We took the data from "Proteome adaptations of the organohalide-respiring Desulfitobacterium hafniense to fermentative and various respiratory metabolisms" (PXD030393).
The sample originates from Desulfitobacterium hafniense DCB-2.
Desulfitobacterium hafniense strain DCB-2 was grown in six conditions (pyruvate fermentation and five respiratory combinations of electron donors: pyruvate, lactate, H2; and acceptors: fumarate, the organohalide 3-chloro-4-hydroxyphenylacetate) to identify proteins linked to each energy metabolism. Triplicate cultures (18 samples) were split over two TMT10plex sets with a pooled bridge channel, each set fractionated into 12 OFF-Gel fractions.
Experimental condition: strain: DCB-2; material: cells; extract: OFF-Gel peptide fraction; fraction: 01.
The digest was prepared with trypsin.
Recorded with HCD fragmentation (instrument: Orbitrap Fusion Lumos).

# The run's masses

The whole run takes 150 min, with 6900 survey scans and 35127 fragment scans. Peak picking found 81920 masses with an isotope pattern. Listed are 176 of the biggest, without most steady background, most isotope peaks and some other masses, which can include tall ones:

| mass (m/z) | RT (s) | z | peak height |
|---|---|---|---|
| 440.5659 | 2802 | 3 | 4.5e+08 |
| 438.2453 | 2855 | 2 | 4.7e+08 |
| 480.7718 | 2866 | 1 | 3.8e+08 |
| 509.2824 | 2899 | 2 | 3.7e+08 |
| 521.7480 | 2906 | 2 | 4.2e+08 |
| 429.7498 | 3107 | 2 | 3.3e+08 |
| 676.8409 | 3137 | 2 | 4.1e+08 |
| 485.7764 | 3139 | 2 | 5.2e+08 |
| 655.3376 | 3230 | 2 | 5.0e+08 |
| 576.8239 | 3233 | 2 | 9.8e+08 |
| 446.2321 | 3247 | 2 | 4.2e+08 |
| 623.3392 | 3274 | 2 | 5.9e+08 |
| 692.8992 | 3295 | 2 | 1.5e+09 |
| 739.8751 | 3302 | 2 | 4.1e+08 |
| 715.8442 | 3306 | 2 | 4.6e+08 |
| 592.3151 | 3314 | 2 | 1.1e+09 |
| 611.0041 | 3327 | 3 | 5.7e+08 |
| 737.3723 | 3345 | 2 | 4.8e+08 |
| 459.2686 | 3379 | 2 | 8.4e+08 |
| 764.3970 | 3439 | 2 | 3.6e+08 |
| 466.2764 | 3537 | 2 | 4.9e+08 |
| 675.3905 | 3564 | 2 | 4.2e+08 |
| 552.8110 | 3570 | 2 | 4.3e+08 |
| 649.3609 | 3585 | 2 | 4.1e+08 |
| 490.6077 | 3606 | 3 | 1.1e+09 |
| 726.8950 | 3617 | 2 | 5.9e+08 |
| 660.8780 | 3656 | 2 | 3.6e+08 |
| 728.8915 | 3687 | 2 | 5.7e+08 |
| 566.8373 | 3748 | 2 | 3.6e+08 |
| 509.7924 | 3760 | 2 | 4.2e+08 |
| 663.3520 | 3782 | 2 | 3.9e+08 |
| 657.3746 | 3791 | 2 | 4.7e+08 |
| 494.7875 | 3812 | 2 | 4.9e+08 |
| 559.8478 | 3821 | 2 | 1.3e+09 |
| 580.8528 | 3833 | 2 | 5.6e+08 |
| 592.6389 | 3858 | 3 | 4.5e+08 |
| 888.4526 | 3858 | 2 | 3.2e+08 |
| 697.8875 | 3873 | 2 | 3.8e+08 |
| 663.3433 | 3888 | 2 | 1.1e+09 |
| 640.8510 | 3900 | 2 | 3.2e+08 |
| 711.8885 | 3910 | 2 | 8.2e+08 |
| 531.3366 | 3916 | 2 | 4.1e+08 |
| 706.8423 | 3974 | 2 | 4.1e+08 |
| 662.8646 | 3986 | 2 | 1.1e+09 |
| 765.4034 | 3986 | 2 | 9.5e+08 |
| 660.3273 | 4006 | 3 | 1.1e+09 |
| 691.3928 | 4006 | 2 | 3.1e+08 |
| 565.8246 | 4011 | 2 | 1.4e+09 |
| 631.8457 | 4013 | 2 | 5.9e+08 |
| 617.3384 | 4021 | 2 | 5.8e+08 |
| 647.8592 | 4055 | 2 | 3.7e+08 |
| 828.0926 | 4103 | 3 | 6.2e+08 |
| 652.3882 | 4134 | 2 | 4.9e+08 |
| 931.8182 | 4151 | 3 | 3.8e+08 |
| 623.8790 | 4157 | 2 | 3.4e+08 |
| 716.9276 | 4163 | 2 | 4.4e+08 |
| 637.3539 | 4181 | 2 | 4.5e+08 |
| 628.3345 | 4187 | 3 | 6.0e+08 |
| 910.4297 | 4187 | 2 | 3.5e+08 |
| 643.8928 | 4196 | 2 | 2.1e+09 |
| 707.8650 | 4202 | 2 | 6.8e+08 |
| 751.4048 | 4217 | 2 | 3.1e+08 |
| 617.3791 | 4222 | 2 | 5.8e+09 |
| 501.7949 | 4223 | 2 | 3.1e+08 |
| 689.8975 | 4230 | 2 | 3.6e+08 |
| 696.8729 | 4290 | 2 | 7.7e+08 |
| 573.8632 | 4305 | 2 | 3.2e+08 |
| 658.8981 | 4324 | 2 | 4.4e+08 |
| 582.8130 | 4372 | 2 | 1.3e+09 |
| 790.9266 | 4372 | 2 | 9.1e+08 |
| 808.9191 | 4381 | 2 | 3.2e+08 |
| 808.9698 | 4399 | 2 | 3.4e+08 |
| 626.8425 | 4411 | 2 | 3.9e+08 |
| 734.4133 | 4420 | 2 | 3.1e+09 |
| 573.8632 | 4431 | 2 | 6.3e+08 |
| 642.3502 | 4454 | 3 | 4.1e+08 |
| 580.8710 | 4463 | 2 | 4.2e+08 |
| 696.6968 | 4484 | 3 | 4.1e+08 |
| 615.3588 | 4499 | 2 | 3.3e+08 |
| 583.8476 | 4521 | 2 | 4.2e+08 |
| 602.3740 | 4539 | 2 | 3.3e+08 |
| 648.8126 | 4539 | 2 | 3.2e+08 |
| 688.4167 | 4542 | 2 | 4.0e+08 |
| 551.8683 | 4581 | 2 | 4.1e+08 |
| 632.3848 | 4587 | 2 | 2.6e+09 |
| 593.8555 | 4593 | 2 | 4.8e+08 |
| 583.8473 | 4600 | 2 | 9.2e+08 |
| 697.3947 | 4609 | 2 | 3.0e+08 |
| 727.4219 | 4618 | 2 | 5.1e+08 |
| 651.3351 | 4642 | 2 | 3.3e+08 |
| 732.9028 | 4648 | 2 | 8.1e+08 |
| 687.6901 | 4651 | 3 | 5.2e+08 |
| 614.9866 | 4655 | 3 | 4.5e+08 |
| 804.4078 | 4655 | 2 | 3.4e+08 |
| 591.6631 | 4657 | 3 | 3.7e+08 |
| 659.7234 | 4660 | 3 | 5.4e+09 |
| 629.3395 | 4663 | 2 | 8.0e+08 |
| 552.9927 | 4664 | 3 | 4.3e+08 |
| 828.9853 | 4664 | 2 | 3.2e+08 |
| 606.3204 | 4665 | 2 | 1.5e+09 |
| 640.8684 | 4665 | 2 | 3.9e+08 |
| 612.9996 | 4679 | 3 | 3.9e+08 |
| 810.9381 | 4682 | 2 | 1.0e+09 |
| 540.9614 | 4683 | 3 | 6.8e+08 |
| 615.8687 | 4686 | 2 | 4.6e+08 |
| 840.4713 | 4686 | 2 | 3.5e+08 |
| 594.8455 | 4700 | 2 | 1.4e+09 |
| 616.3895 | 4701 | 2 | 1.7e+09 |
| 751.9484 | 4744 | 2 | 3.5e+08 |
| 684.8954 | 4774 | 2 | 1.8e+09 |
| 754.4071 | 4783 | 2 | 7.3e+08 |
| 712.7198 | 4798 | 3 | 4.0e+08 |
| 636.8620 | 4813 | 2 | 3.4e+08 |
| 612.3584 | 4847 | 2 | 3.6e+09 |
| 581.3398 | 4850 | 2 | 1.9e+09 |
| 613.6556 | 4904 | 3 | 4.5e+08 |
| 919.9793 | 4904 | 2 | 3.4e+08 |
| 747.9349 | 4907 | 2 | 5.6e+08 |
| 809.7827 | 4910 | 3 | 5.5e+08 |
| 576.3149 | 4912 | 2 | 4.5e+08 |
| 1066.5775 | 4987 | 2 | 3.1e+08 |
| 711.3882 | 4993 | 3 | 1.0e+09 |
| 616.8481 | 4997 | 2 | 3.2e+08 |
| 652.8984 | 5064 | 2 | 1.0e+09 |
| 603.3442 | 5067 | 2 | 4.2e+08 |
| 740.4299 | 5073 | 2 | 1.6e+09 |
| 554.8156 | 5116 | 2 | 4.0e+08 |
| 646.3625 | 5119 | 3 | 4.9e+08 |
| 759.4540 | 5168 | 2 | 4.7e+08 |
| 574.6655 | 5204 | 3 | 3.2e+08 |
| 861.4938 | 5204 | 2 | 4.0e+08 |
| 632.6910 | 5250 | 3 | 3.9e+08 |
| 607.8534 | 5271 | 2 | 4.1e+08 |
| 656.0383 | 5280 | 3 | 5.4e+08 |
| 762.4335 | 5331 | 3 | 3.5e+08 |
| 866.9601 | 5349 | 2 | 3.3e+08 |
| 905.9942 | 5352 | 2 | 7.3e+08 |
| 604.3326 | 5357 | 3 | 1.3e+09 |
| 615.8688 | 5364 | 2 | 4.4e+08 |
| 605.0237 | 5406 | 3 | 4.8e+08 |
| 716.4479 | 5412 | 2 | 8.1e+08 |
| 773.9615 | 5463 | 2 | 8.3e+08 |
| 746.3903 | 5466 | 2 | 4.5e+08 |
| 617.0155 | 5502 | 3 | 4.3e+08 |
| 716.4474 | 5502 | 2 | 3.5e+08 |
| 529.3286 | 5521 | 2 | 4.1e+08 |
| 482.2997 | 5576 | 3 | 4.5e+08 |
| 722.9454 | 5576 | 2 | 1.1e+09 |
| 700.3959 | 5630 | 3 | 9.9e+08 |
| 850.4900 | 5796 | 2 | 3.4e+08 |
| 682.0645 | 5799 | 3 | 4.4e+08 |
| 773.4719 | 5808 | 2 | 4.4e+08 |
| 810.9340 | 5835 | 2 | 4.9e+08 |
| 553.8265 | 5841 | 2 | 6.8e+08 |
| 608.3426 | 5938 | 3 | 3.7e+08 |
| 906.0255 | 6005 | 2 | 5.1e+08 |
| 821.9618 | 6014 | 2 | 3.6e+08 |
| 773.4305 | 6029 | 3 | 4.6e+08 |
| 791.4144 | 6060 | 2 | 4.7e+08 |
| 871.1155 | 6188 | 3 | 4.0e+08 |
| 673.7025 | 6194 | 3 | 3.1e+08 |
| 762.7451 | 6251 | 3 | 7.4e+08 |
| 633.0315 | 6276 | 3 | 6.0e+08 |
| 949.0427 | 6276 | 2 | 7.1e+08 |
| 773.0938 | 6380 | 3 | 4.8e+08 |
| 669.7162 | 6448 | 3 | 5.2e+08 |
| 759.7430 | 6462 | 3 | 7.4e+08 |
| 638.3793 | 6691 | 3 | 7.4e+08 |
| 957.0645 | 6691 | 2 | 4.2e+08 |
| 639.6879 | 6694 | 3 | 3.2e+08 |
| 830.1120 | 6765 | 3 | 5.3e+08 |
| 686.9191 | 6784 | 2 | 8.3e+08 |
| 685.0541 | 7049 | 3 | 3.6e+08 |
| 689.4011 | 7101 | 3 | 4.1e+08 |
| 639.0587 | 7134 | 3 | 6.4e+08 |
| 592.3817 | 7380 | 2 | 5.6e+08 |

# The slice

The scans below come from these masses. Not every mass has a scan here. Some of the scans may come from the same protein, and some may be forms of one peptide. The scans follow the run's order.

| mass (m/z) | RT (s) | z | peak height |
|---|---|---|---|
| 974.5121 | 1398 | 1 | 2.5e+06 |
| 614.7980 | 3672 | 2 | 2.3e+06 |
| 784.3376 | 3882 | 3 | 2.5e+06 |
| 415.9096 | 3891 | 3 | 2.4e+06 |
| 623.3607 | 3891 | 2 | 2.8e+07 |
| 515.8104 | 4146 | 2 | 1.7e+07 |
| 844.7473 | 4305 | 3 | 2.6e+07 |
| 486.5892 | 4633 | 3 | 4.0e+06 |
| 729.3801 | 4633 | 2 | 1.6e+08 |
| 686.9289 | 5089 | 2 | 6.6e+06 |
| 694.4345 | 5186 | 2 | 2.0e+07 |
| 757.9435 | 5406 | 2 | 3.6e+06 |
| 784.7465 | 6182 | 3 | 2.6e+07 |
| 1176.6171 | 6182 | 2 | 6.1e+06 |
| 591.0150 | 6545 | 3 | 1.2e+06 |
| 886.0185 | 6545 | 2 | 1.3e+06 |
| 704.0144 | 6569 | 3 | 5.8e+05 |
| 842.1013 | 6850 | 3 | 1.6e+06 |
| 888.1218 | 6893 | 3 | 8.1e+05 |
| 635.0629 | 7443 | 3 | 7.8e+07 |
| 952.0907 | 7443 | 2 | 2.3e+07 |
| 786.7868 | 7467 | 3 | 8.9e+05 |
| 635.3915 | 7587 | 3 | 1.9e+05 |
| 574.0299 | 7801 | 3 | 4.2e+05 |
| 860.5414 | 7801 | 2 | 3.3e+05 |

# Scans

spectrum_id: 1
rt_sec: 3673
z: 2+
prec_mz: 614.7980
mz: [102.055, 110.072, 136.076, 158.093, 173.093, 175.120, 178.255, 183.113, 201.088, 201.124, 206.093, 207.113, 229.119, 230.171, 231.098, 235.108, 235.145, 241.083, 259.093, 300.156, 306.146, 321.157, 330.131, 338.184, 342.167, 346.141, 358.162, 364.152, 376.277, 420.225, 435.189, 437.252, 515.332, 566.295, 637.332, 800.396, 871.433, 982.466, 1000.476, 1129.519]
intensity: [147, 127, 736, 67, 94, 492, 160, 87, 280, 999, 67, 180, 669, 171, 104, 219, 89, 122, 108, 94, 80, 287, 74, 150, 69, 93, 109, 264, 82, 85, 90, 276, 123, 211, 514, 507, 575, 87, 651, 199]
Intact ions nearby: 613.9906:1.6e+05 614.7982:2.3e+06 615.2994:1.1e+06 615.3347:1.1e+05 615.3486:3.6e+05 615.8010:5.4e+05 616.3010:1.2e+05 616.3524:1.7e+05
Ion assignments: 175.12 y1 +R | 338.18 y2 +Y | 437.25 y3 +V | 566.30 y4 +E | 637.33 y5 +A | 800.40 y6 +Y | 871.43 y7 +A | 1000.48 y8 +E | 1129.52 y9 +E | 229.12 b2 +VE | 358.16 b3 +E | 158.09 y1-NH3 | 321.16 y2-NH3 | 420.23 y3-NH3 | 982.47 y8-H2O | 201.12 a2 | 173.09 int EA-CO | 201.09 int EA | 207.11 int AY-CO | 231.10 int EE-CO | 235.11 int AY | 241.08 int EE-H2O | 259.09 int EE | 300.16 int AEV | 306.15 int AYA | 330.13 int EEA | 346.14 int EAY-H2O | 364.15 int EAY | 435.19 int EAYA | 102.06 imm. E | 136.08 imm. Y
Best hit: VEEAYAEVYR
Match probability: 0.99

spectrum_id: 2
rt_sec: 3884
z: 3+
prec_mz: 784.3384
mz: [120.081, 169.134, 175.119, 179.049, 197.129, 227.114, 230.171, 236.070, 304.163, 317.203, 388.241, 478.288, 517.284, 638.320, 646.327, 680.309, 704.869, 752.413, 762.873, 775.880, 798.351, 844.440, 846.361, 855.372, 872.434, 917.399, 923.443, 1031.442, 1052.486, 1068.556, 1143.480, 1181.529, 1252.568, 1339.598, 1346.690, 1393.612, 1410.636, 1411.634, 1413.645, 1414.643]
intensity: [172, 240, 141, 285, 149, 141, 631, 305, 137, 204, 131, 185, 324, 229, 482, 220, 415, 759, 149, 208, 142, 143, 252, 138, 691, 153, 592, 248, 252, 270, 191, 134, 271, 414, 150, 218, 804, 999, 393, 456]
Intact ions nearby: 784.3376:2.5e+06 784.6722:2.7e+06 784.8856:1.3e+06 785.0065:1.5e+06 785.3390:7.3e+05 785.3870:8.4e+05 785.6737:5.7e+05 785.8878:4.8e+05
Ion assignments: 175.12 y1 +R | 304.16 y2 +E | 478.29 b2 +(+229.16)-TF | 638.32 b3 +C(+57.02) | 798.35 b4 +C(+57.02) | 855.37 b5 +G | 1143.48 b9 | 846.36 y7-CH4SO | 917.40 y8-CH4SO | 1031.44 y9-CH4SO | 120.08 imm. F | 230.17 tag ion
Best hit: (+229.16)-TFC(+57.02)C(+57.02)GSGSGLNASENM(+15.99)EER
Match probability: 0.90

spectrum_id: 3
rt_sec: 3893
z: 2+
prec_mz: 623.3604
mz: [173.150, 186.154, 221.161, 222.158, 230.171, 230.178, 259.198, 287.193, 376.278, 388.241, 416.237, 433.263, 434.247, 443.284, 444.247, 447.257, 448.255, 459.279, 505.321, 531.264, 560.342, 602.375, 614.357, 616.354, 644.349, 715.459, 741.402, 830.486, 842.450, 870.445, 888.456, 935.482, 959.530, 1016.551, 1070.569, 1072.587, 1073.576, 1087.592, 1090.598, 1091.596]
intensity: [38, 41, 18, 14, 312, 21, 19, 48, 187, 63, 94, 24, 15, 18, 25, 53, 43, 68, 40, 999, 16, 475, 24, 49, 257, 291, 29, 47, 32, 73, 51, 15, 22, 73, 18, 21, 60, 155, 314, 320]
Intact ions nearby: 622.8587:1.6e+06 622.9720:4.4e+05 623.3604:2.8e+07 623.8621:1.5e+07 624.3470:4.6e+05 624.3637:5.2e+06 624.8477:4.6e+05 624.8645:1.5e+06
Ion assignments: 376.28 y1 +K(+229.16) | 505.32 y2 +E | 602.38 y3 +P | 715.46 y4 +L | 830.49 y5 +D | 959.53 y6 +E | 287.19 b1 +(+229.16)-G | 416.24 b2 +E | 531.26 b3 +D | 644.35 b4 +L | 741.40 b5 +P | 870.45 b6 +E | 259.20 a1 | 388.24 a2 | 616.35 a4 | 842.45 a6 | 614.36 prec-H2O^2 | 230.17 tag ion
Best hit: (+229.16)-GEDLPEK(+229.16)
Match probability: 0.99

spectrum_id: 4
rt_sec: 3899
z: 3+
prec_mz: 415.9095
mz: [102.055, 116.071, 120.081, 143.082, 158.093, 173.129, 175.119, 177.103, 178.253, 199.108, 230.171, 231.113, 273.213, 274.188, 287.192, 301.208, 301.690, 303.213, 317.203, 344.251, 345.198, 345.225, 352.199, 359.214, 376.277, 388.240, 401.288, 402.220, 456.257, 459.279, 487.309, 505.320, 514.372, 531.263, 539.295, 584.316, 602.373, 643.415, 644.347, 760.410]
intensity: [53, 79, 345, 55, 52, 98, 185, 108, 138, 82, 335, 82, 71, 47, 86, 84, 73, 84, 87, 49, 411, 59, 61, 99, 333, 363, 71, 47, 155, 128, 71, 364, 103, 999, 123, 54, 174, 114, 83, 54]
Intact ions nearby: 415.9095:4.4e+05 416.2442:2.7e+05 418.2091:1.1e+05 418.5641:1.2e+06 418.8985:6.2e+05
The same neutral mass as scan 3, in a different charge state and at about the same time. Shared peaks include scan 3's b1, b3, b4, y1, y2 and y3.
Ion assignments: 376.28 y1 +K(+229.16) | 505.32 y2 +E | 602.37 y3 +P | 301.69 y3^2 | 287.19 b1 +(+229.16)-G | 531.26 b3 +ED | 644.35 b4 +L | 487.31 y2-H2O | 388.24 a2 | 102.06 imm. E | 230.17 tag ion
Best hit: (+229.16)-GEDLPEK(+229.16)
Match probability: 0.95

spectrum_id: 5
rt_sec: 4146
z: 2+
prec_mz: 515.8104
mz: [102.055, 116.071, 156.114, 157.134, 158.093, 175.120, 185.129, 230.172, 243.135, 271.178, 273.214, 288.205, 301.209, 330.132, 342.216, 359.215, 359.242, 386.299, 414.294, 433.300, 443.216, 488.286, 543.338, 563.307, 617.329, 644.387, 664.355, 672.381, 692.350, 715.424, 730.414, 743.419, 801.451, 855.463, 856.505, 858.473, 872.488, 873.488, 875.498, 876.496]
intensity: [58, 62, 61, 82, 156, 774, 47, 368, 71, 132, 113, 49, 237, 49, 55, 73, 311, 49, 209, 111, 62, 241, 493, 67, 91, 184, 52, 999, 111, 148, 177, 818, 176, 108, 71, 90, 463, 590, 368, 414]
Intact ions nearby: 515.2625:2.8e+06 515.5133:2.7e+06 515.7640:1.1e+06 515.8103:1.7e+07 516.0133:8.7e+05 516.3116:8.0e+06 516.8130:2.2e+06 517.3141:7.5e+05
Ion assignments: 175.12 y1 +R | 288.21 y2 +I | 359.24 y3 +A | 488.29 y4 +E | 617.33 y5 +E | 730.41 y6 +I | 301.21 b1 +(+229.16)-A | 414.29 b2 +I | 543.34 b3 +E | 672.38 b4 +E | 743.42 b5 +A | 856.51 b6 +I | 158.09 y1-NH3 | 271.18 y2-NH3 | 342.22 y3-NH3 | 273.21 a1 | 386.30 a2 | 644.39 a4 | 715.42 a5 | 157.13 int AI-CO | 185.13 int AI | 243.14 int IE | 330.13 int EEA | 443.22 int IEEA | 102.06 imm. E | 230.17 tag ion
Best hit: (+229.16)-AIEEAIR
Match probability: 0.40
Close rivals: (+229.16)-AIEAEIR [0.35]; anything else [0.25]

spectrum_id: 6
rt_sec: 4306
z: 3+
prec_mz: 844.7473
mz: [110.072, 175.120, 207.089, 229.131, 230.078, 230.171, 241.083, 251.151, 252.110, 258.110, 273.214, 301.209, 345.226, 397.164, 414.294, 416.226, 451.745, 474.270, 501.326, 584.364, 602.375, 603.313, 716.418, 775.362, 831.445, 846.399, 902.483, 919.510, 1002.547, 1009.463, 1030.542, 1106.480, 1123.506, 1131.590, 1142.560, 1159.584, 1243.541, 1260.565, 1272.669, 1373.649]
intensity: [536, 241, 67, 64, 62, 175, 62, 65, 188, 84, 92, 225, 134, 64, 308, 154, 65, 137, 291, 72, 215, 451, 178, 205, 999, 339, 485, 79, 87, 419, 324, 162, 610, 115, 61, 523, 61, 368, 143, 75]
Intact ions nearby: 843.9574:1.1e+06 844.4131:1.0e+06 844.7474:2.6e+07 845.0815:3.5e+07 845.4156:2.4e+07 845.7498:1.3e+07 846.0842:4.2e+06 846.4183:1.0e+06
Ion assignments: 175.12 y1 +R | 345.23 y3 +VA | 474.27 y4 +E | 603.31 y5 +E | 775.36 y7 +GD | 846.40 y8 +A | 1009.46 y9 +Y | 1123.51 y10 +N | 1260.57 y11 +H | 1373.65 y12 +I | 301.21 b1 +(+229.16)-A | 414.29 b2 +L | 501.33 b3 +S | 602.38 b4 +T | 716.42 b5 +N | 831.45 b6 +D | 902.48 b7 +A | 1030.54 b8 +Q | 1159.58 b9 +E | 1272.67 b10 +I | 229.13 y2-NH3 | 1106.48 y10-NH3 | 1243.54 y11-NH3 | 584.36 b4-H2O | 1142.56 b9-NH3 | 273.21 a1 | 1002.55 a8 | 1131.59 a9 | 230.08 int ND | 251.15 int IH | 252.11 int HN | 258.11 int QE | 110.07 imm. H | 230.17 tag ion
Best hit: (+229.16)-ALSTNDAQEIHNYAGDEEVAR
Match probability: 0.99

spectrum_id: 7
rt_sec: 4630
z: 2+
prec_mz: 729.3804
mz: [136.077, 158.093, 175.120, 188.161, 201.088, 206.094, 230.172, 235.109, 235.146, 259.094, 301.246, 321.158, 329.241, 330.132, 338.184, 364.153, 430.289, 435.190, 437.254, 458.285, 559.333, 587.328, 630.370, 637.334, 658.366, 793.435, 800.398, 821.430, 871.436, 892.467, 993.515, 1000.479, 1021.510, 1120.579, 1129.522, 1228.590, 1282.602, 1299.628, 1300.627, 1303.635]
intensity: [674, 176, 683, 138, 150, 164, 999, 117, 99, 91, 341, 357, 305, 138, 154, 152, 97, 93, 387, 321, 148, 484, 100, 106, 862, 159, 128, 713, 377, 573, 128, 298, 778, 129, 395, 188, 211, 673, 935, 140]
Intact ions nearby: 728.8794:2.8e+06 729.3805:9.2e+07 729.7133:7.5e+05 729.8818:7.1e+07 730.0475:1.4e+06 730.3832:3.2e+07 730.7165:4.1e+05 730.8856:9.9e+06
Against scan 1, the neutral mass is about 229.16 Da heavier. Shared peaks include scan 1's y1, y2, y3, y5, y6, y7, y8 and y9. Moved by the same mass: scan 1's b2 to 458.29, b3 to 587.33.
Ion assignments: 175.12 y1 +R | 338.18 y2 +Y | 437.25 y3 +V | 637.33 y5 +AE | 800.40 y6 +Y | 871.44 y7 +A | 1000.48 y8 +E | 1129.52 y9 +E | 329.24 b1 +(+229.16)-V | 458.29 b2 +E | 587.33 b3 +E | 658.37 b4 +A | 821.43 b5 +Y | 892.47 b6 +A | 1021.51 b7 +E | 1120.58 b8 +V | 158.09 y1-NH3 | 321.16 y2-NH3 | 301.25 a1 | 430.29 a2 | 559.33 a3 | 630.37 a4 | 793.44 a5 | 993.52 a7 | 201.09 int EA | 235.11 int AY | 259.09 int EE | 330.13 int EEA | 364.15 int EAY | 435.19 int EAYA | 136.08 imm. Y | 230.17 tag ion
Best hit: (+229.16)-VEEAYAEVYR
Match probability: 0.99

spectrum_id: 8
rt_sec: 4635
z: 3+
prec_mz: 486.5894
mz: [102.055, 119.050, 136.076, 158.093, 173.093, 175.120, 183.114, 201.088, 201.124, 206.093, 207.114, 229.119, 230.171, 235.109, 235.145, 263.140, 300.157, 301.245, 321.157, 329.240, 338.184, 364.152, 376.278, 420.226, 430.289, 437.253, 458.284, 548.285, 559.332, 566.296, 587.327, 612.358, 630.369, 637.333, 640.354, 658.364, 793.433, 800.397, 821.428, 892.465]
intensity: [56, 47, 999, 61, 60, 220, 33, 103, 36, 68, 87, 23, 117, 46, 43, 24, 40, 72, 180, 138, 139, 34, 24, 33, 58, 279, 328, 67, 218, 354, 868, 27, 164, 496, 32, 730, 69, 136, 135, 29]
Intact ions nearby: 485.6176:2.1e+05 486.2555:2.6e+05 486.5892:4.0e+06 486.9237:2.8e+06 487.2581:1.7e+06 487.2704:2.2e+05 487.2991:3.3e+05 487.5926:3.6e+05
The same neutral mass as scan 7, in a different charge state and at about the same time. The peaks in common include that scan's b4, b5, b6, y1, y2, y3, y5 and y6.
Ion assignments: 175.12 y1 +R | 338.18 y2 +Y | 437.25 y3 +V | 566.30 y4 +E | 637.33 y5 +A | 800.40 y6 +Y | 329.24 b1 +(+229.16)-V | 458.28 b2 +E | 587.33 b3 +E | 658.36 b4 +A | 821.43 b5 +Y | 892.47 b6 +A | 158.09 y1-NH3 | 321.16 y2-NH3 | 420.23 y3-NH3 | 548.29 y4-H2O | 640.35 b4-H2O | 301.25 a1 | 430.29 a2 | 559.33 a3 | 630.37 a4 | 793.43 a5 | 173.09 int EA-CO | 201.09 int EA | 201.12 int EV-CO | 207.11 int AY-CO | 229.12 int EV | 235.11 int AY | 235.15 int VY-CO | 263.14 int VY | 300.16 int AEV | 364.15 int EAY | 102.06 imm. E | 136.08 imm. Y | 230.17 tag ion
Best hit: (+229.16)-VEEAYAEVYR
Match probability: 0.99

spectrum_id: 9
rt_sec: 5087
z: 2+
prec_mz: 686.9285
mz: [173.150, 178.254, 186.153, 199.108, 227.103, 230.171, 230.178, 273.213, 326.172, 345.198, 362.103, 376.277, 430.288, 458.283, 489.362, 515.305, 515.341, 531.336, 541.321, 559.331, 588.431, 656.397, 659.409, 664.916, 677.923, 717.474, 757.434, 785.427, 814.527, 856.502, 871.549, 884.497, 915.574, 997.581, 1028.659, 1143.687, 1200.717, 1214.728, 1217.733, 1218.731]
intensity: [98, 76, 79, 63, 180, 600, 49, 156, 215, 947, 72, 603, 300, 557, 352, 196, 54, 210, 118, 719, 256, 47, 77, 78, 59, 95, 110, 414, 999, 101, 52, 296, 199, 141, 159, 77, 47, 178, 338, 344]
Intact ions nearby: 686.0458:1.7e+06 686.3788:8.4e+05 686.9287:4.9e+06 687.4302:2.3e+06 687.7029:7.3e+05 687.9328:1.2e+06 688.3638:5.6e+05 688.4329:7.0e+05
Ion assignments: 376.28 y1 +K(+229.16) | 489.36 y2 +I | 588.43 y3 +V | 717.47 y4 +E | 814.53 y5 +P | 915.57 y6 +T | 1028.66 y7 +L | 345.20 b1 +(+229.16)-D | 458.28 b2 +L | 559.33 b3 +T | 785.43 b5 +PE | 884.50 b6 +V | 997.58 b7 +I | 541.32 b3-H2O | 430.29 a2 | 531.34 a3 | 757.43 a5 | 856.50 a6 | 677.92 prec-H2O^2 | 199.11 int TP | 227.10 int PE | 326.17 int PEV | 230.17 tag ion
Best hit: (+229.16)-DLTPEVIK(+229.16)
Match probability: 0.99

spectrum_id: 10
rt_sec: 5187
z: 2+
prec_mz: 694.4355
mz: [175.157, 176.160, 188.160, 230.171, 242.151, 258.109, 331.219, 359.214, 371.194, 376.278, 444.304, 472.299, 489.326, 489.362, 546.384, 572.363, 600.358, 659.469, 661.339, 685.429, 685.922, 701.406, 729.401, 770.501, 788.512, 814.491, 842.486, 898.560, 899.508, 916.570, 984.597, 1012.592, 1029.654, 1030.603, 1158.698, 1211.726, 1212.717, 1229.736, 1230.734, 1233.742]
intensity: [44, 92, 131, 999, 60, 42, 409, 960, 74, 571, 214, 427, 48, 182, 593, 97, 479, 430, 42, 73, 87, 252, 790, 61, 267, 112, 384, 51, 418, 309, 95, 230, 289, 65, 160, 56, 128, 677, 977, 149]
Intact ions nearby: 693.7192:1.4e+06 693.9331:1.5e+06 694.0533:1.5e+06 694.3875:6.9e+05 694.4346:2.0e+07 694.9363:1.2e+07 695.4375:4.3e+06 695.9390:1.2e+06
Ion assignments: 376.28 y1 +K(+229.16) | 489.36 y2 +L | 546.38 y3 +G | 659.47 y4 +L | 788.51 y5 +E | 916.57 y6 +Q | 1029.65 y7 +I | 359.21 b1 +(+229.16)-E | 472.30 b2 +I | 600.36 b3 +Q | 729.40 b4 +E | 842.49 b5 +L | 899.51 b6 +G | 1012.59 b7 +L | 770.50 y5-H2O | 898.56 y6-H2O | 331.22 a1 | 444.30 a2 | 572.36 a3 | 701.41 a4 | 814.49 a5 | 984.60 a7 | 685.43 prec-H2O^2 | 685.92 prec-NH3^2 | 242.15 int IQ | 258.11 int QE | 371.19 int IQE | 230.17 tag ion
Best hit: (+229.16)-EIQELGLK(+229.16)
Match probability: 0.99

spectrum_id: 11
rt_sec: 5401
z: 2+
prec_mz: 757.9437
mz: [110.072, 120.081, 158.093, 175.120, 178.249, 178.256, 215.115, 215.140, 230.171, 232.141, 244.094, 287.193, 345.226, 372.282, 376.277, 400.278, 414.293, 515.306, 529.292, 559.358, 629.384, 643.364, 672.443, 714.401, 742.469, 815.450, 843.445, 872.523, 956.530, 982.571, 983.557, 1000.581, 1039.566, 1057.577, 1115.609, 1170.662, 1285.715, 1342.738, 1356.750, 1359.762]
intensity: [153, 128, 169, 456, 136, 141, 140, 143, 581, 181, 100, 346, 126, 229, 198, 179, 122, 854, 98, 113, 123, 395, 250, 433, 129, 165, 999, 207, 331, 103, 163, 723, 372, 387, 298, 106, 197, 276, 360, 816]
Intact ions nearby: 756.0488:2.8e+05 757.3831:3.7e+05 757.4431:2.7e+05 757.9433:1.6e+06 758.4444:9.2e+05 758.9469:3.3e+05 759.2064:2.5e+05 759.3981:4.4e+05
Ion assignments: 175.12 y1 +R | 232.14 y2 +G | 345.23 y3 +I | 559.36 y5 +TI | 672.44 y6 +I | 872.52 y8 +AE | 1000.58 y9 +Q | 1115.61 y10 +D | 287.19 b1 +(+229.16)-G | 400.28 b2 +I | 515.31 b3 +D | 643.36 b4 +Q | 714.40 b5 +A | 843.45 b6 +E | 956.53 b7 +I | 1057.58 b8 +T | 1170.66 b9 +I | 158.09 y1-NH3 | 215.12 y2-NH3 | 982.57 y9-H2O | 983.56 y9-NH3 | 1039.57 b8-H2O | 372.28 a2 | 815.45 a6 | 215.14 int IT | 244.09 int DQ | 230.17 tag ion
Best hit: (+229.16)-GIDQAEITIIGR
Match probability: 0.99

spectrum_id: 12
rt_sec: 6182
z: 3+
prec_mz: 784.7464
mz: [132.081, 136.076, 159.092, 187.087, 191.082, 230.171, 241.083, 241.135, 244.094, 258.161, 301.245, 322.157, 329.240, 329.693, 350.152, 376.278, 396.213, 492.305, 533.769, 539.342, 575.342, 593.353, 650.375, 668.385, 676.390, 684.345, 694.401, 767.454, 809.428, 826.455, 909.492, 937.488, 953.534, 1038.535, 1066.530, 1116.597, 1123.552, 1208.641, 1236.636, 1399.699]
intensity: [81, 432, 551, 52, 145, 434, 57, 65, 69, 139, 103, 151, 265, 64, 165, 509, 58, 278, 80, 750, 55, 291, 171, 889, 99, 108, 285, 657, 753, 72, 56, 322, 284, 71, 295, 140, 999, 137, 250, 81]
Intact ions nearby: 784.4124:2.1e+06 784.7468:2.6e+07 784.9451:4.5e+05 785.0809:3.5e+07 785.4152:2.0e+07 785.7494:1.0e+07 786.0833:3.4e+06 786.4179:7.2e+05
Ion assignments: 376.28 y1 +K(+229.16) | 539.34 y2 +Y | 668.39 y3 +E | 767.45 y4 +V | 953.53 y5 +W | 1116.60 y6 +Y | 329.24 b1 +(+229.16)-V | 492.31 b2 +Y | 593.35 b3 +T | 694.40 b4 +T | 809.43 b5 +D | 937.49 b6 +Q | 1066.53 b7 +E | 1123.55 b8 +G | 1236.64 b9 +I | 1399.70 b10 +Y | 650.38 y3-H2O | 575.34 b3-H2O | 676.39 b4-H2O | 301.25 a1 | 909.49 a6 | 1038.54 a7 | 1208.64 a9 | 244.09 int DQ | 322.16 int YW-CO | 350.15 int YW | 136.08 imm. Y | 159.09 imm. W | 230.17 tag ion
Best hit: (+229.16)-VYTTDQEGIYWVEYK(+229.16)
Match probability: 0.99

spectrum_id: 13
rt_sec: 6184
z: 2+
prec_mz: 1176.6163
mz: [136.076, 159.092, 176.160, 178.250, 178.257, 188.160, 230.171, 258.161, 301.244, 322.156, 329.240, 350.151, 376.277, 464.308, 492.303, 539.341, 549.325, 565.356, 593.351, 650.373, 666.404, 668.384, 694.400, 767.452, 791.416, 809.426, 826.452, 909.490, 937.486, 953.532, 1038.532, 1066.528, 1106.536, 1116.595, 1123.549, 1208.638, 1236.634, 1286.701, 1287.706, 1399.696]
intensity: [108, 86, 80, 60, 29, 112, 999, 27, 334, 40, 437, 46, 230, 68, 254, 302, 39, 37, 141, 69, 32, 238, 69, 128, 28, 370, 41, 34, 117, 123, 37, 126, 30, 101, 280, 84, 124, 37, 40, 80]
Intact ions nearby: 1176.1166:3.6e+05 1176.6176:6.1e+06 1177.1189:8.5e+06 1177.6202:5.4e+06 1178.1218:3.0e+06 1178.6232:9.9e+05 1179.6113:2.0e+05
Same neutral mass as scan 12, in a different charge state and at about the same time. The peaks in common include that scan's b9, b10, y1, y2, y3, y4, y5 and y6.
Ion assignments: 376.28 y1 +K(+229.16) | 539.34 y2 +Y | 668.38 y3 +E | 767.45 y4 +V | 953.53 y5 +W | 1116.60 y6 +Y | 1286.70 y8 +GI | 329.24 b1 +(+229.16)-V | 492.30 b2 +Y | 593.35 b3 +T | 694.40 b4 +T | 809.43 b5 +D | 937.49 b6 +Q | 1066.53 b7 +E | 1123.55 b8 +G | 1236.63 b9 +I | 1399.70 b10 +Y | 650.37 y3-H2O | 791.42 b5-H2O | 301.24 a1 | 464.31 a2 | 565.36 a3 | 666.40 a4 | 909.49 a6 | 1038.53 a7 | 1208.64 a9 | 322.16 int YW-CO | 350.15 int YW | 136.08 imm. Y | 159.09 imm. W | 230.17 tag ion | 1287.71 y8 iso1
Best hit: (+229.16)-VYTTDQEGIYWVEYK(+229.16)
Match probability: 0.99

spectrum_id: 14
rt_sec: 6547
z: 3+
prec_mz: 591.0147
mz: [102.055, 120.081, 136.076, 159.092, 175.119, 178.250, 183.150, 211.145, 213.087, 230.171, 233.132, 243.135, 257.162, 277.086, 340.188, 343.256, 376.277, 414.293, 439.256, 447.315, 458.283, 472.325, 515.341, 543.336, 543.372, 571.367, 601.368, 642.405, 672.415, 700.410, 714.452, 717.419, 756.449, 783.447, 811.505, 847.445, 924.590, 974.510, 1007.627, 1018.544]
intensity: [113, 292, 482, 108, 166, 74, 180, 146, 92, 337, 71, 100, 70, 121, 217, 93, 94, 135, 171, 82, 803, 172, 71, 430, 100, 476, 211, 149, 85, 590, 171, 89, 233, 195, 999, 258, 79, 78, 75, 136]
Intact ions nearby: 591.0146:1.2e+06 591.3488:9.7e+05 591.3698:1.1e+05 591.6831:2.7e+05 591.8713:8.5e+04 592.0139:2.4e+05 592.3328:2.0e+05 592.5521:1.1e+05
Ion assignments: 175.12 y1 +R | 472.33 y4 +VVV | 601.37 y5 +E | 714.45 y6 +L | 811.51 y7 +P | 924.59 y8 +I | 458.28 b1 +(+229.16)-K(+100.02) | 571.37 b2 +L | 700.41 b3 +E | 847.45 b4 +M(+15.99) | 257.16 y2-NH3 | 1007.63 y9-CH4SO | 783.45 b4-CH4SO | 543.37 a2 | 672.42 a3 | 183.15 int IP-CO | 211.15 int IP | 243.14 int LE | 277.09 int EM(+15.99) | 340.19 int PLE | 439.26 int PLEV | 102.06 imm. E | 230.17 tag ion
Best hit: (+229.16)-K(+100.02)LEM(+15.99)IPLEVVVR
Match probability: 0.90

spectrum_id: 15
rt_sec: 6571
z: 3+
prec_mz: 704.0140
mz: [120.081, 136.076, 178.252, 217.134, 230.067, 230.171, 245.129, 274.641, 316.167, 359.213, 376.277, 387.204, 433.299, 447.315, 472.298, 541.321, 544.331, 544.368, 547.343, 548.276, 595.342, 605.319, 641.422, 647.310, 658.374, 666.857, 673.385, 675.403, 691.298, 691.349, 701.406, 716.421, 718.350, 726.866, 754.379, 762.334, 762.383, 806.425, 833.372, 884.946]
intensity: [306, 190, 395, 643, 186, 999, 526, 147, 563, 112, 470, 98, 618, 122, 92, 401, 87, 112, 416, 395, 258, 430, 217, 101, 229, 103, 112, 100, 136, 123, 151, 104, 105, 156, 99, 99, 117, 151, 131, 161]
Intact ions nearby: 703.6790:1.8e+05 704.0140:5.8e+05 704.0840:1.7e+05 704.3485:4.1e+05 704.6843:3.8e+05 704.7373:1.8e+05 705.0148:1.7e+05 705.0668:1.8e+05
Ion assignments: -
Best hit: unassigned

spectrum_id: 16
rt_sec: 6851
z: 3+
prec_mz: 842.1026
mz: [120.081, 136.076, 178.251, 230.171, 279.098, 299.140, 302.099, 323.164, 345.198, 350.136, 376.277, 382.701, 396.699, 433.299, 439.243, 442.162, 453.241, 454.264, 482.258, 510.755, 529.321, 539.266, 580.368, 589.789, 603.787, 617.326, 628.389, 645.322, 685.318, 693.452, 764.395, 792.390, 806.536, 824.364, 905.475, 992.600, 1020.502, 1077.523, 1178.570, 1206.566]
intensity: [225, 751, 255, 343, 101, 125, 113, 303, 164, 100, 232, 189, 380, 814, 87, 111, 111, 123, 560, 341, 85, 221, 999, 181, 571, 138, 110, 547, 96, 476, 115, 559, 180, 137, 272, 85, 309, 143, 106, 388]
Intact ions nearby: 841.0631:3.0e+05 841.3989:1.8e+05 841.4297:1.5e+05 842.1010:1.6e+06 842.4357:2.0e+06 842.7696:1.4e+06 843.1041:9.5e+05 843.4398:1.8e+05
Ion assignments: 376.28 y1 +K(+229.16) | 433.30 y2 +G | 580.37 y3 +F | 693.45 y4 +L | 806.54 y5 +L | 992.60 y7 +DA | 345.20 b1 +(+229.16)-D | 482.26 b2 +H | 645.32 b3 +Y | 323.16 b3^2 | 792.39 b4 +F | 396.70 b4^2 | 905.48 b5 +I | 453.24 b5^2 | 1020.50 b6 +D | 510.76 b6^2 | 1077.52 b7 +G | 539.27 b7^2 | 1206.57 b8 +E | 603.79 b8^2 | 685.32 b9^2 +Y | 824.36 b11^2 +YD | 454.26 a2 | 617.33 a3 | 764.40 a4 | 1178.57 a8 | 279.10 int YD | 302.10 int DGE | 350.14 int GEY | 442.16 int YYD | 120.08 imm. F | 136.08 imm. Y | 230.17 tag ion
Best hit: (+229.16)-DHYFIDGEYYDALLFGK(+229.16)
Match probability: 0.99

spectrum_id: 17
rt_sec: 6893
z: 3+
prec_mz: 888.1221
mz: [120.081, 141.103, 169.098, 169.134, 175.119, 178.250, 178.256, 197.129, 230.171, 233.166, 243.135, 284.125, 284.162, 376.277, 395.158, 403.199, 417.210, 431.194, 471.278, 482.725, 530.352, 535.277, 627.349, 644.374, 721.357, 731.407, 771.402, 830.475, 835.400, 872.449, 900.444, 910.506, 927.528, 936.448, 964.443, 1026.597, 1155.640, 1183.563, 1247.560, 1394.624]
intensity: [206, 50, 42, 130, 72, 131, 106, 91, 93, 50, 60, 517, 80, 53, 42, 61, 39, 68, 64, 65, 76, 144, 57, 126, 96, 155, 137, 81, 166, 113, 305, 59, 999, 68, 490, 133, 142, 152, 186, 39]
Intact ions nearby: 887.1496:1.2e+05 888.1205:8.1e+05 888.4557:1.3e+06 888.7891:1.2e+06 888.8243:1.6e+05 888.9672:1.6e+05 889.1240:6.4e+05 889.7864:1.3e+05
Ion assignments: 175.12 y1 +R | 644.37 y6 | 731.41 y7 +S | 830.48 y8 +V | 927.53 y9 +P | 1026.60 y10 +V | 1155.64 y11 +E | 535.28 b3 +(+229.16)-M(+15.99)GT | 721.36 b4 +W | 835.40 b5 +N | 964.44 b6 +E | 1247.56 b9 +PAD | 1394.62 b10 +F | 417.21 y4-NH3 | 627.35 y6-NH3 | 910.51 y9-NH3 | 471.28 b3-CH4SO | 771.40 b5-CH4SO | 900.44 b6-CH4SO | 1183.56 b9-CH4SO | 936.45 a6 | 141.10 int PA-CO | 169.10 int PA | 169.13 int VP-CO | 197.13 int VP | 243.14 int LE | 284.13 int PAD | 284.16 int PVS | 431.19 int PADF | 120.08 imm. F | 230.17 tag ion
Best hit: (+229.16)-M(+15.99)GTWNEPADFLEVPVSPITGTR
Match probability: 0.98

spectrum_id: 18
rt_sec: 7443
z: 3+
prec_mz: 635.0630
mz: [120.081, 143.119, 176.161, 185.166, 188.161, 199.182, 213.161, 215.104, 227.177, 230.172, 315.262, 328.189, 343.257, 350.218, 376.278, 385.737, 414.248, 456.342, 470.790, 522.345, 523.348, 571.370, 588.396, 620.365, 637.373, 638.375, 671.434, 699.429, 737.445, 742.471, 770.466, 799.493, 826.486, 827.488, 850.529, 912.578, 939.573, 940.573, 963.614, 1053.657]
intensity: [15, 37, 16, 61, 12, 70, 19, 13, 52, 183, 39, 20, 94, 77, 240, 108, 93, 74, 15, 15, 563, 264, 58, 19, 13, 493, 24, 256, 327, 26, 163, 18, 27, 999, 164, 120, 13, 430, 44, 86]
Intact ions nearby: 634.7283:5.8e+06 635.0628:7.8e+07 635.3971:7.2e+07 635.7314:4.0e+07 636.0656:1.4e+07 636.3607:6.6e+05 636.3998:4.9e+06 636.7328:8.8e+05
Ion assignments: 376.28 y1 +K(+229.16) | 523.35 y2 +F | 638.38 y3 +D | 737.45 y4 +V | 850.53 y5 +L | 963.61 y6 +I | 343.26 b1 +(+229.16)-I | 456.34 b2 +L | 571.37 b3 +D | 699.43 b4 +Q | 770.47 b5 +A | 827.49 b6 +G | 940.57 b7 +I | 1053.66 b8 +I | 620.37 y3-H2O | 315.26 a1 | 671.43 a4 | 742.47 a5 | 799.49 a6 | 912.58 a7 | 185.17 int LV-CO | 199.18 int II-CO | 213.16 int LV | 215.10 int VD | 227.18 int II | 328.19 int LVD | 120.08 imm. F | 230.17 tag ion
Best hit: (+229.16)-ILDQAGIILVDFK(+229.16)
Match probability: 0.99

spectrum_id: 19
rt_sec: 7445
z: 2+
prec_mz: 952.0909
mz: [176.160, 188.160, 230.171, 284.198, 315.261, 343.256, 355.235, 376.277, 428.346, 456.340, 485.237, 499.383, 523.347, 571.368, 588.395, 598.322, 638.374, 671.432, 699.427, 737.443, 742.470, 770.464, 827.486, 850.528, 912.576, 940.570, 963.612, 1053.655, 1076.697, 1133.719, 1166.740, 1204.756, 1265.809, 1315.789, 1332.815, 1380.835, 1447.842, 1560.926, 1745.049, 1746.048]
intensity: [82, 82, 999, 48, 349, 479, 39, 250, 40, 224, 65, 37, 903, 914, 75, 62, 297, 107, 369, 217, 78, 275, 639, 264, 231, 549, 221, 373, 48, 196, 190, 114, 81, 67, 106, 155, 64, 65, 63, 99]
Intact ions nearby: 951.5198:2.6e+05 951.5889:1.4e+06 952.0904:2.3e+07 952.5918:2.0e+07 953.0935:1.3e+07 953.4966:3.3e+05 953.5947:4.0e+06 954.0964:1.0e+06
Same neutral mass as scan 18, in a different charge state and at about the same time. Shared peaks include that scan's b7, b8, y1, y2, y3, y4, y5 and y6.
Ion assignments: 376.28 y1 +K(+229.16) | 523.35 y2 +F | 638.37 y3 +D | 737.44 y4 +V | 850.53 y5 +L | 963.61 y6 +I | 1076.70 y7 +I | 1133.72 y8 +G | 1204.76 y9 +A | 1332.82 y10 +Q | 1447.84 y11 +D | 1560.93 y12 +L | 343.26 b1 +(+229.16)-I | 456.34 b2 +L | 571.37 b3 +D | 699.43 b4 +Q | 770.46 b5 +A | 827.49 b6 +G | 940.57 b7 +I | 1053.66 b8 +I | 1166.74 b9 +L | 1265.81 b10 +V | 1380.84 b11 +D | 1315.79 y10-NH3 | 315.26 a1 | 428.35 a2 | 671.43 a4 | 742.47 a5 | 912.58 a7 | 284.20 int GII | 355.24 int AGII | 230.17 tag ion
Best hit: (+229.16)-ILDQAGIILVDFK(+229.16)
Match probability: 0.99

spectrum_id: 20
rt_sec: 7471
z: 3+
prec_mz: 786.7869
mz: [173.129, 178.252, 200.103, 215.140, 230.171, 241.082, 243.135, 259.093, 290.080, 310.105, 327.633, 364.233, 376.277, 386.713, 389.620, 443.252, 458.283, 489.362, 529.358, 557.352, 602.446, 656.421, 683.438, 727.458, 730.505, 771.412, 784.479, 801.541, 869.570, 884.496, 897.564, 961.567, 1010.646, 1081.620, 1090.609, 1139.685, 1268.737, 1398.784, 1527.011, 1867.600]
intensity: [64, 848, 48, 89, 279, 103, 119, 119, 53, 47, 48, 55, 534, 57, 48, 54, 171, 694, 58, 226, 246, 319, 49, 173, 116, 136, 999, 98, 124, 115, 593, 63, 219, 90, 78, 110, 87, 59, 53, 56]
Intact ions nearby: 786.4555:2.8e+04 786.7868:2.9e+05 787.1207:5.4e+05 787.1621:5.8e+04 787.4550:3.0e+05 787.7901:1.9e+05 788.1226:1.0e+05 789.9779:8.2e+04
Ion assignments: 376.28 y1 +K(+229.16) | 489.36 y2 +L | 602.45 y3 +I | 730.51 y4 +Q | 801.54 y5 +A | 961.57 y6 +C(+57.02) | 1090.61 y7 +E | 458.28 b2 +(+229.16)-VE | 557.35 b3 +V | 656.42 b4 +V | 727.46 b5 +A | 784.48 b6 +G | 897.56 b7 +I | 1010.65 b8 +L | 1139.69 b9 +E | 1268.74 b10 +E | 529.36 a3 | 869.57 a7 | 200.10 int AQ | 215.14 int LE-CO | 241.08 int EE-H2O | 243.14 int LE | 259.09 int EE | 290.08 int EC(+57.02) | 230.17 tag ion
Best hit: (+229.16)-VEVVAGILEEEC(+57.02)AQILK(+229.16)
Match probability: 0.99

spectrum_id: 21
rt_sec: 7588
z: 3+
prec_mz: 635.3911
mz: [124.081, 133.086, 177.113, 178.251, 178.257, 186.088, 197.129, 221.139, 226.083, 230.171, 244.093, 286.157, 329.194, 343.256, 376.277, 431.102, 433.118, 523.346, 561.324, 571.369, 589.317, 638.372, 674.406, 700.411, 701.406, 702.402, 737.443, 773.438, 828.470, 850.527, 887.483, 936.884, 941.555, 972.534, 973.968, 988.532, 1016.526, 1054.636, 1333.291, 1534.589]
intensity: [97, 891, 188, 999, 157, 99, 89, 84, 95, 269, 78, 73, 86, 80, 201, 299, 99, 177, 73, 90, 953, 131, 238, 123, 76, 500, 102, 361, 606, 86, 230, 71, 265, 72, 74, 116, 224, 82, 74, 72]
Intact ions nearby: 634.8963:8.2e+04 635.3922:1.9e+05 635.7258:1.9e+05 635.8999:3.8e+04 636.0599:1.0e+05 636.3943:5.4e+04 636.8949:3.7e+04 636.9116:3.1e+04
Relative to scan 19, this peptide measures about 0.98 Da heavier. Recurring here: that scan's b1, b3, y1, y2, y3, y4 and y5. Moved by the same mass: that scan's b4 to 700.41, b6 to 828.47, b7 to 941.56, b8 to 1054.64.
Ion assignments: 376.28 y1 +K(+229.16) | 523.35 y2 +F | 638.37 y3 +D | 737.44 y4 +V | 850.53 y5 +L | 343.26 b1 +(+229.16)-I | 571.37 b3 +LD | 700.41 b4 +Q(+0.98) | 828.47 b6 +AG | 941.56 b7 +I | 1054.64 b8 +I | 230.17 tag ion
Best hit: (+229.16)-ILDQ(+0.98)AGIILVDFK(+229.16)
Match probability: 0.99

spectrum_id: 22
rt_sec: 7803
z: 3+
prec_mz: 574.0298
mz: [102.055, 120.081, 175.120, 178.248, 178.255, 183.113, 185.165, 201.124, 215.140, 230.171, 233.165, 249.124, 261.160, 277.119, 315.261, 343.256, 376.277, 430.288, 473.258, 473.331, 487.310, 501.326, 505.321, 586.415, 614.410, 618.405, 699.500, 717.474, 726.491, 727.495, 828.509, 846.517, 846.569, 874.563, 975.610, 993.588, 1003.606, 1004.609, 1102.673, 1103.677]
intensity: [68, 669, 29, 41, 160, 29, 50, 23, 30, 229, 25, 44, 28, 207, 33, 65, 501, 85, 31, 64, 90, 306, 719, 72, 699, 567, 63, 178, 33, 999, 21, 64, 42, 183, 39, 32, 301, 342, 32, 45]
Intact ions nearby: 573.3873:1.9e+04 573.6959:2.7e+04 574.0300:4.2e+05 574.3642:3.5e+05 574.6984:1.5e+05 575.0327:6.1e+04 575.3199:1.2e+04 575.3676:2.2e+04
Ion assignments: 376.28 y1 +K(+229.16) | 505.32 y2 +E | 618.41 y3 +L | 717.47 y4 +V | 846.52 y5 +E | 993.59 y6 +F | 343.26 b1 +(+229.16)-L | 430.29 b2 +S | 501.33 b3 +A | 614.41 b4 +L | 727.50 b5 +L | 874.56 b6 +F | 1003.61 b7 +E | 1102.67 b8 +V | 487.31 y2-H2O | 828.51 y5-H2O | 315.26 a1 | 473.33 a3 | 586.42 a4 | 699.50 a5 | 846.57 a6 | 975.61 a7 | 233.17 int LF-CO | 249.12 int FE-CO | 261.16 int LF | 277.12 int FE | 102.06 imm. E | 120.08 imm. F | 230.17 tag ion | 1004.61 b7 iso1
Best hit: (+229.16)-LSALLFEVLEK(+229.16)
Match probability: 0.99

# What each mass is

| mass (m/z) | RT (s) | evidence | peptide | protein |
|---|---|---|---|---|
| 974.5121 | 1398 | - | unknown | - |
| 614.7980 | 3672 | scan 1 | VEEAYAEVYR | purC |
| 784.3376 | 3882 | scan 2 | (+229.16)-TFC(+57.02)C(+57.02)GSGSGLNASENM(+15.99)EER | 4Fe-4S ferredoxin, iron-sulfur binding (B8G0Q6) |
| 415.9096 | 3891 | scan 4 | (+229.16)-GEDLPEK(+229.16) | 4Fe-4S ferredoxin, iron-sulfur binding (B8G0Q6) |
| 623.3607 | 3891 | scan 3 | (+229.16)-GEDLPEK(+229.16) | 4Fe-4S ferredoxin, iron-sulfur binding (B8G0Q6) |
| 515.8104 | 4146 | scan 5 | (+229.16)-AIEEAIR (only a guess) | - |
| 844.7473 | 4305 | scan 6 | (+229.16)-ALSTNDAQEIHNYAGDEEVAR | GCN5-related N-acetyltransferase (B8FS21) |
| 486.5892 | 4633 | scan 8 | (+229.16)-VEEAYAEVYR | purC |
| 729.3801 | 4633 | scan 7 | (+229.16)-VEEAYAEVYR | purC |
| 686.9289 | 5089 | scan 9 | (+229.16)-DLTPEVIK(+229.16) | 4Fe-4S ferredoxin, iron-sulfur binding (B8G0Q6) |
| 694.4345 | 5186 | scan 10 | (+229.16)-EIQELGLK(+229.16) | purC |
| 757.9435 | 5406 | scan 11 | (+229.16)-GIDQAEITIIGR | 4Fe-4S ferredoxin, iron-sulfur binding (B8G0Q6) |
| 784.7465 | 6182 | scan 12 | (+229.16)-VYTTDQEGIYWVEYK(+229.16) | purC |
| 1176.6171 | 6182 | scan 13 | (+229.16)-VYTTDQEGIYWVEYK(+229.16) | purC |
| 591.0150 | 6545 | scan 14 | (+229.16)-K(+100.02)LEM(+15.99)IPLEVVVR | purC |
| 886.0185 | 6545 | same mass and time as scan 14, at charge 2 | (+229.16)-K(+100.02)LEM(+15.99)IPLEVVVR | purC |
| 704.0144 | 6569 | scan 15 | unknown | - |
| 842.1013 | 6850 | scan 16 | (+229.16)-DHYFIDGEYYDALLFGK(+229.16) | GCN5-related N-acetyltransferase (B8FS21) |
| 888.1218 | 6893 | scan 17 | (+229.16)-M(+15.99)GTWNEPADFLEVPVSPITGTR | 4Fe-4S ferredoxin, iron-sulfur binding (B8G0Q6) |
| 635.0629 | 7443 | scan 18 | (+229.16)-ILDQAGIILVDFK(+229.16) | purC |
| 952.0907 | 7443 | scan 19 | (+229.16)-ILDQAGIILVDFK(+229.16) | purC |
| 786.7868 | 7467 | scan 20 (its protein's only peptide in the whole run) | (+229.16)-VEVVAGILEEEC(+57.02)AQILK(+229.16) | tadA (rests on one peptide) |
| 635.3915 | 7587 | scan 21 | (+229.16)-ILDQ(+0.98)AGIILVDFK(+229.16) | purC |
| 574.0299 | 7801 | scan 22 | (+229.16)-LSALLFEVLEK(+229.16) | purC |
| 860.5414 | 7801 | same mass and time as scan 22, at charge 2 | (+229.16)-LSALLFEVLEK(+229.16) | purC |

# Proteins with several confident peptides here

- Scans 1, 7, 8, 10, 12, 13, 14, 18, 19, 21 and 22: 6 peptides of Phosphoribosylaminoimidazole-succinocarboxamide synthase (purC, B8FP01). These scans cover residues 15-29, 53-63, 83-94, 150-157, 165-177 and 221-230 of its 238 residues.
- Scans 2, 3, 4, 9, 11 and 17: 5 peptides of 4Fe-4S ferredoxin, iron-sulfur binding (Dhaf_0257, B8G0Q6). These scans cover residues 149-156, 178-189, 341-362, 440-458 and 530-536 of its 542 residues.
- Scans 6 and 16: 2 peptides of GCN5-related N-acetyltransferase (Dhaf_2123, B8FS21). These scans cover residues 18-38 and 160-176 of its 179 residues.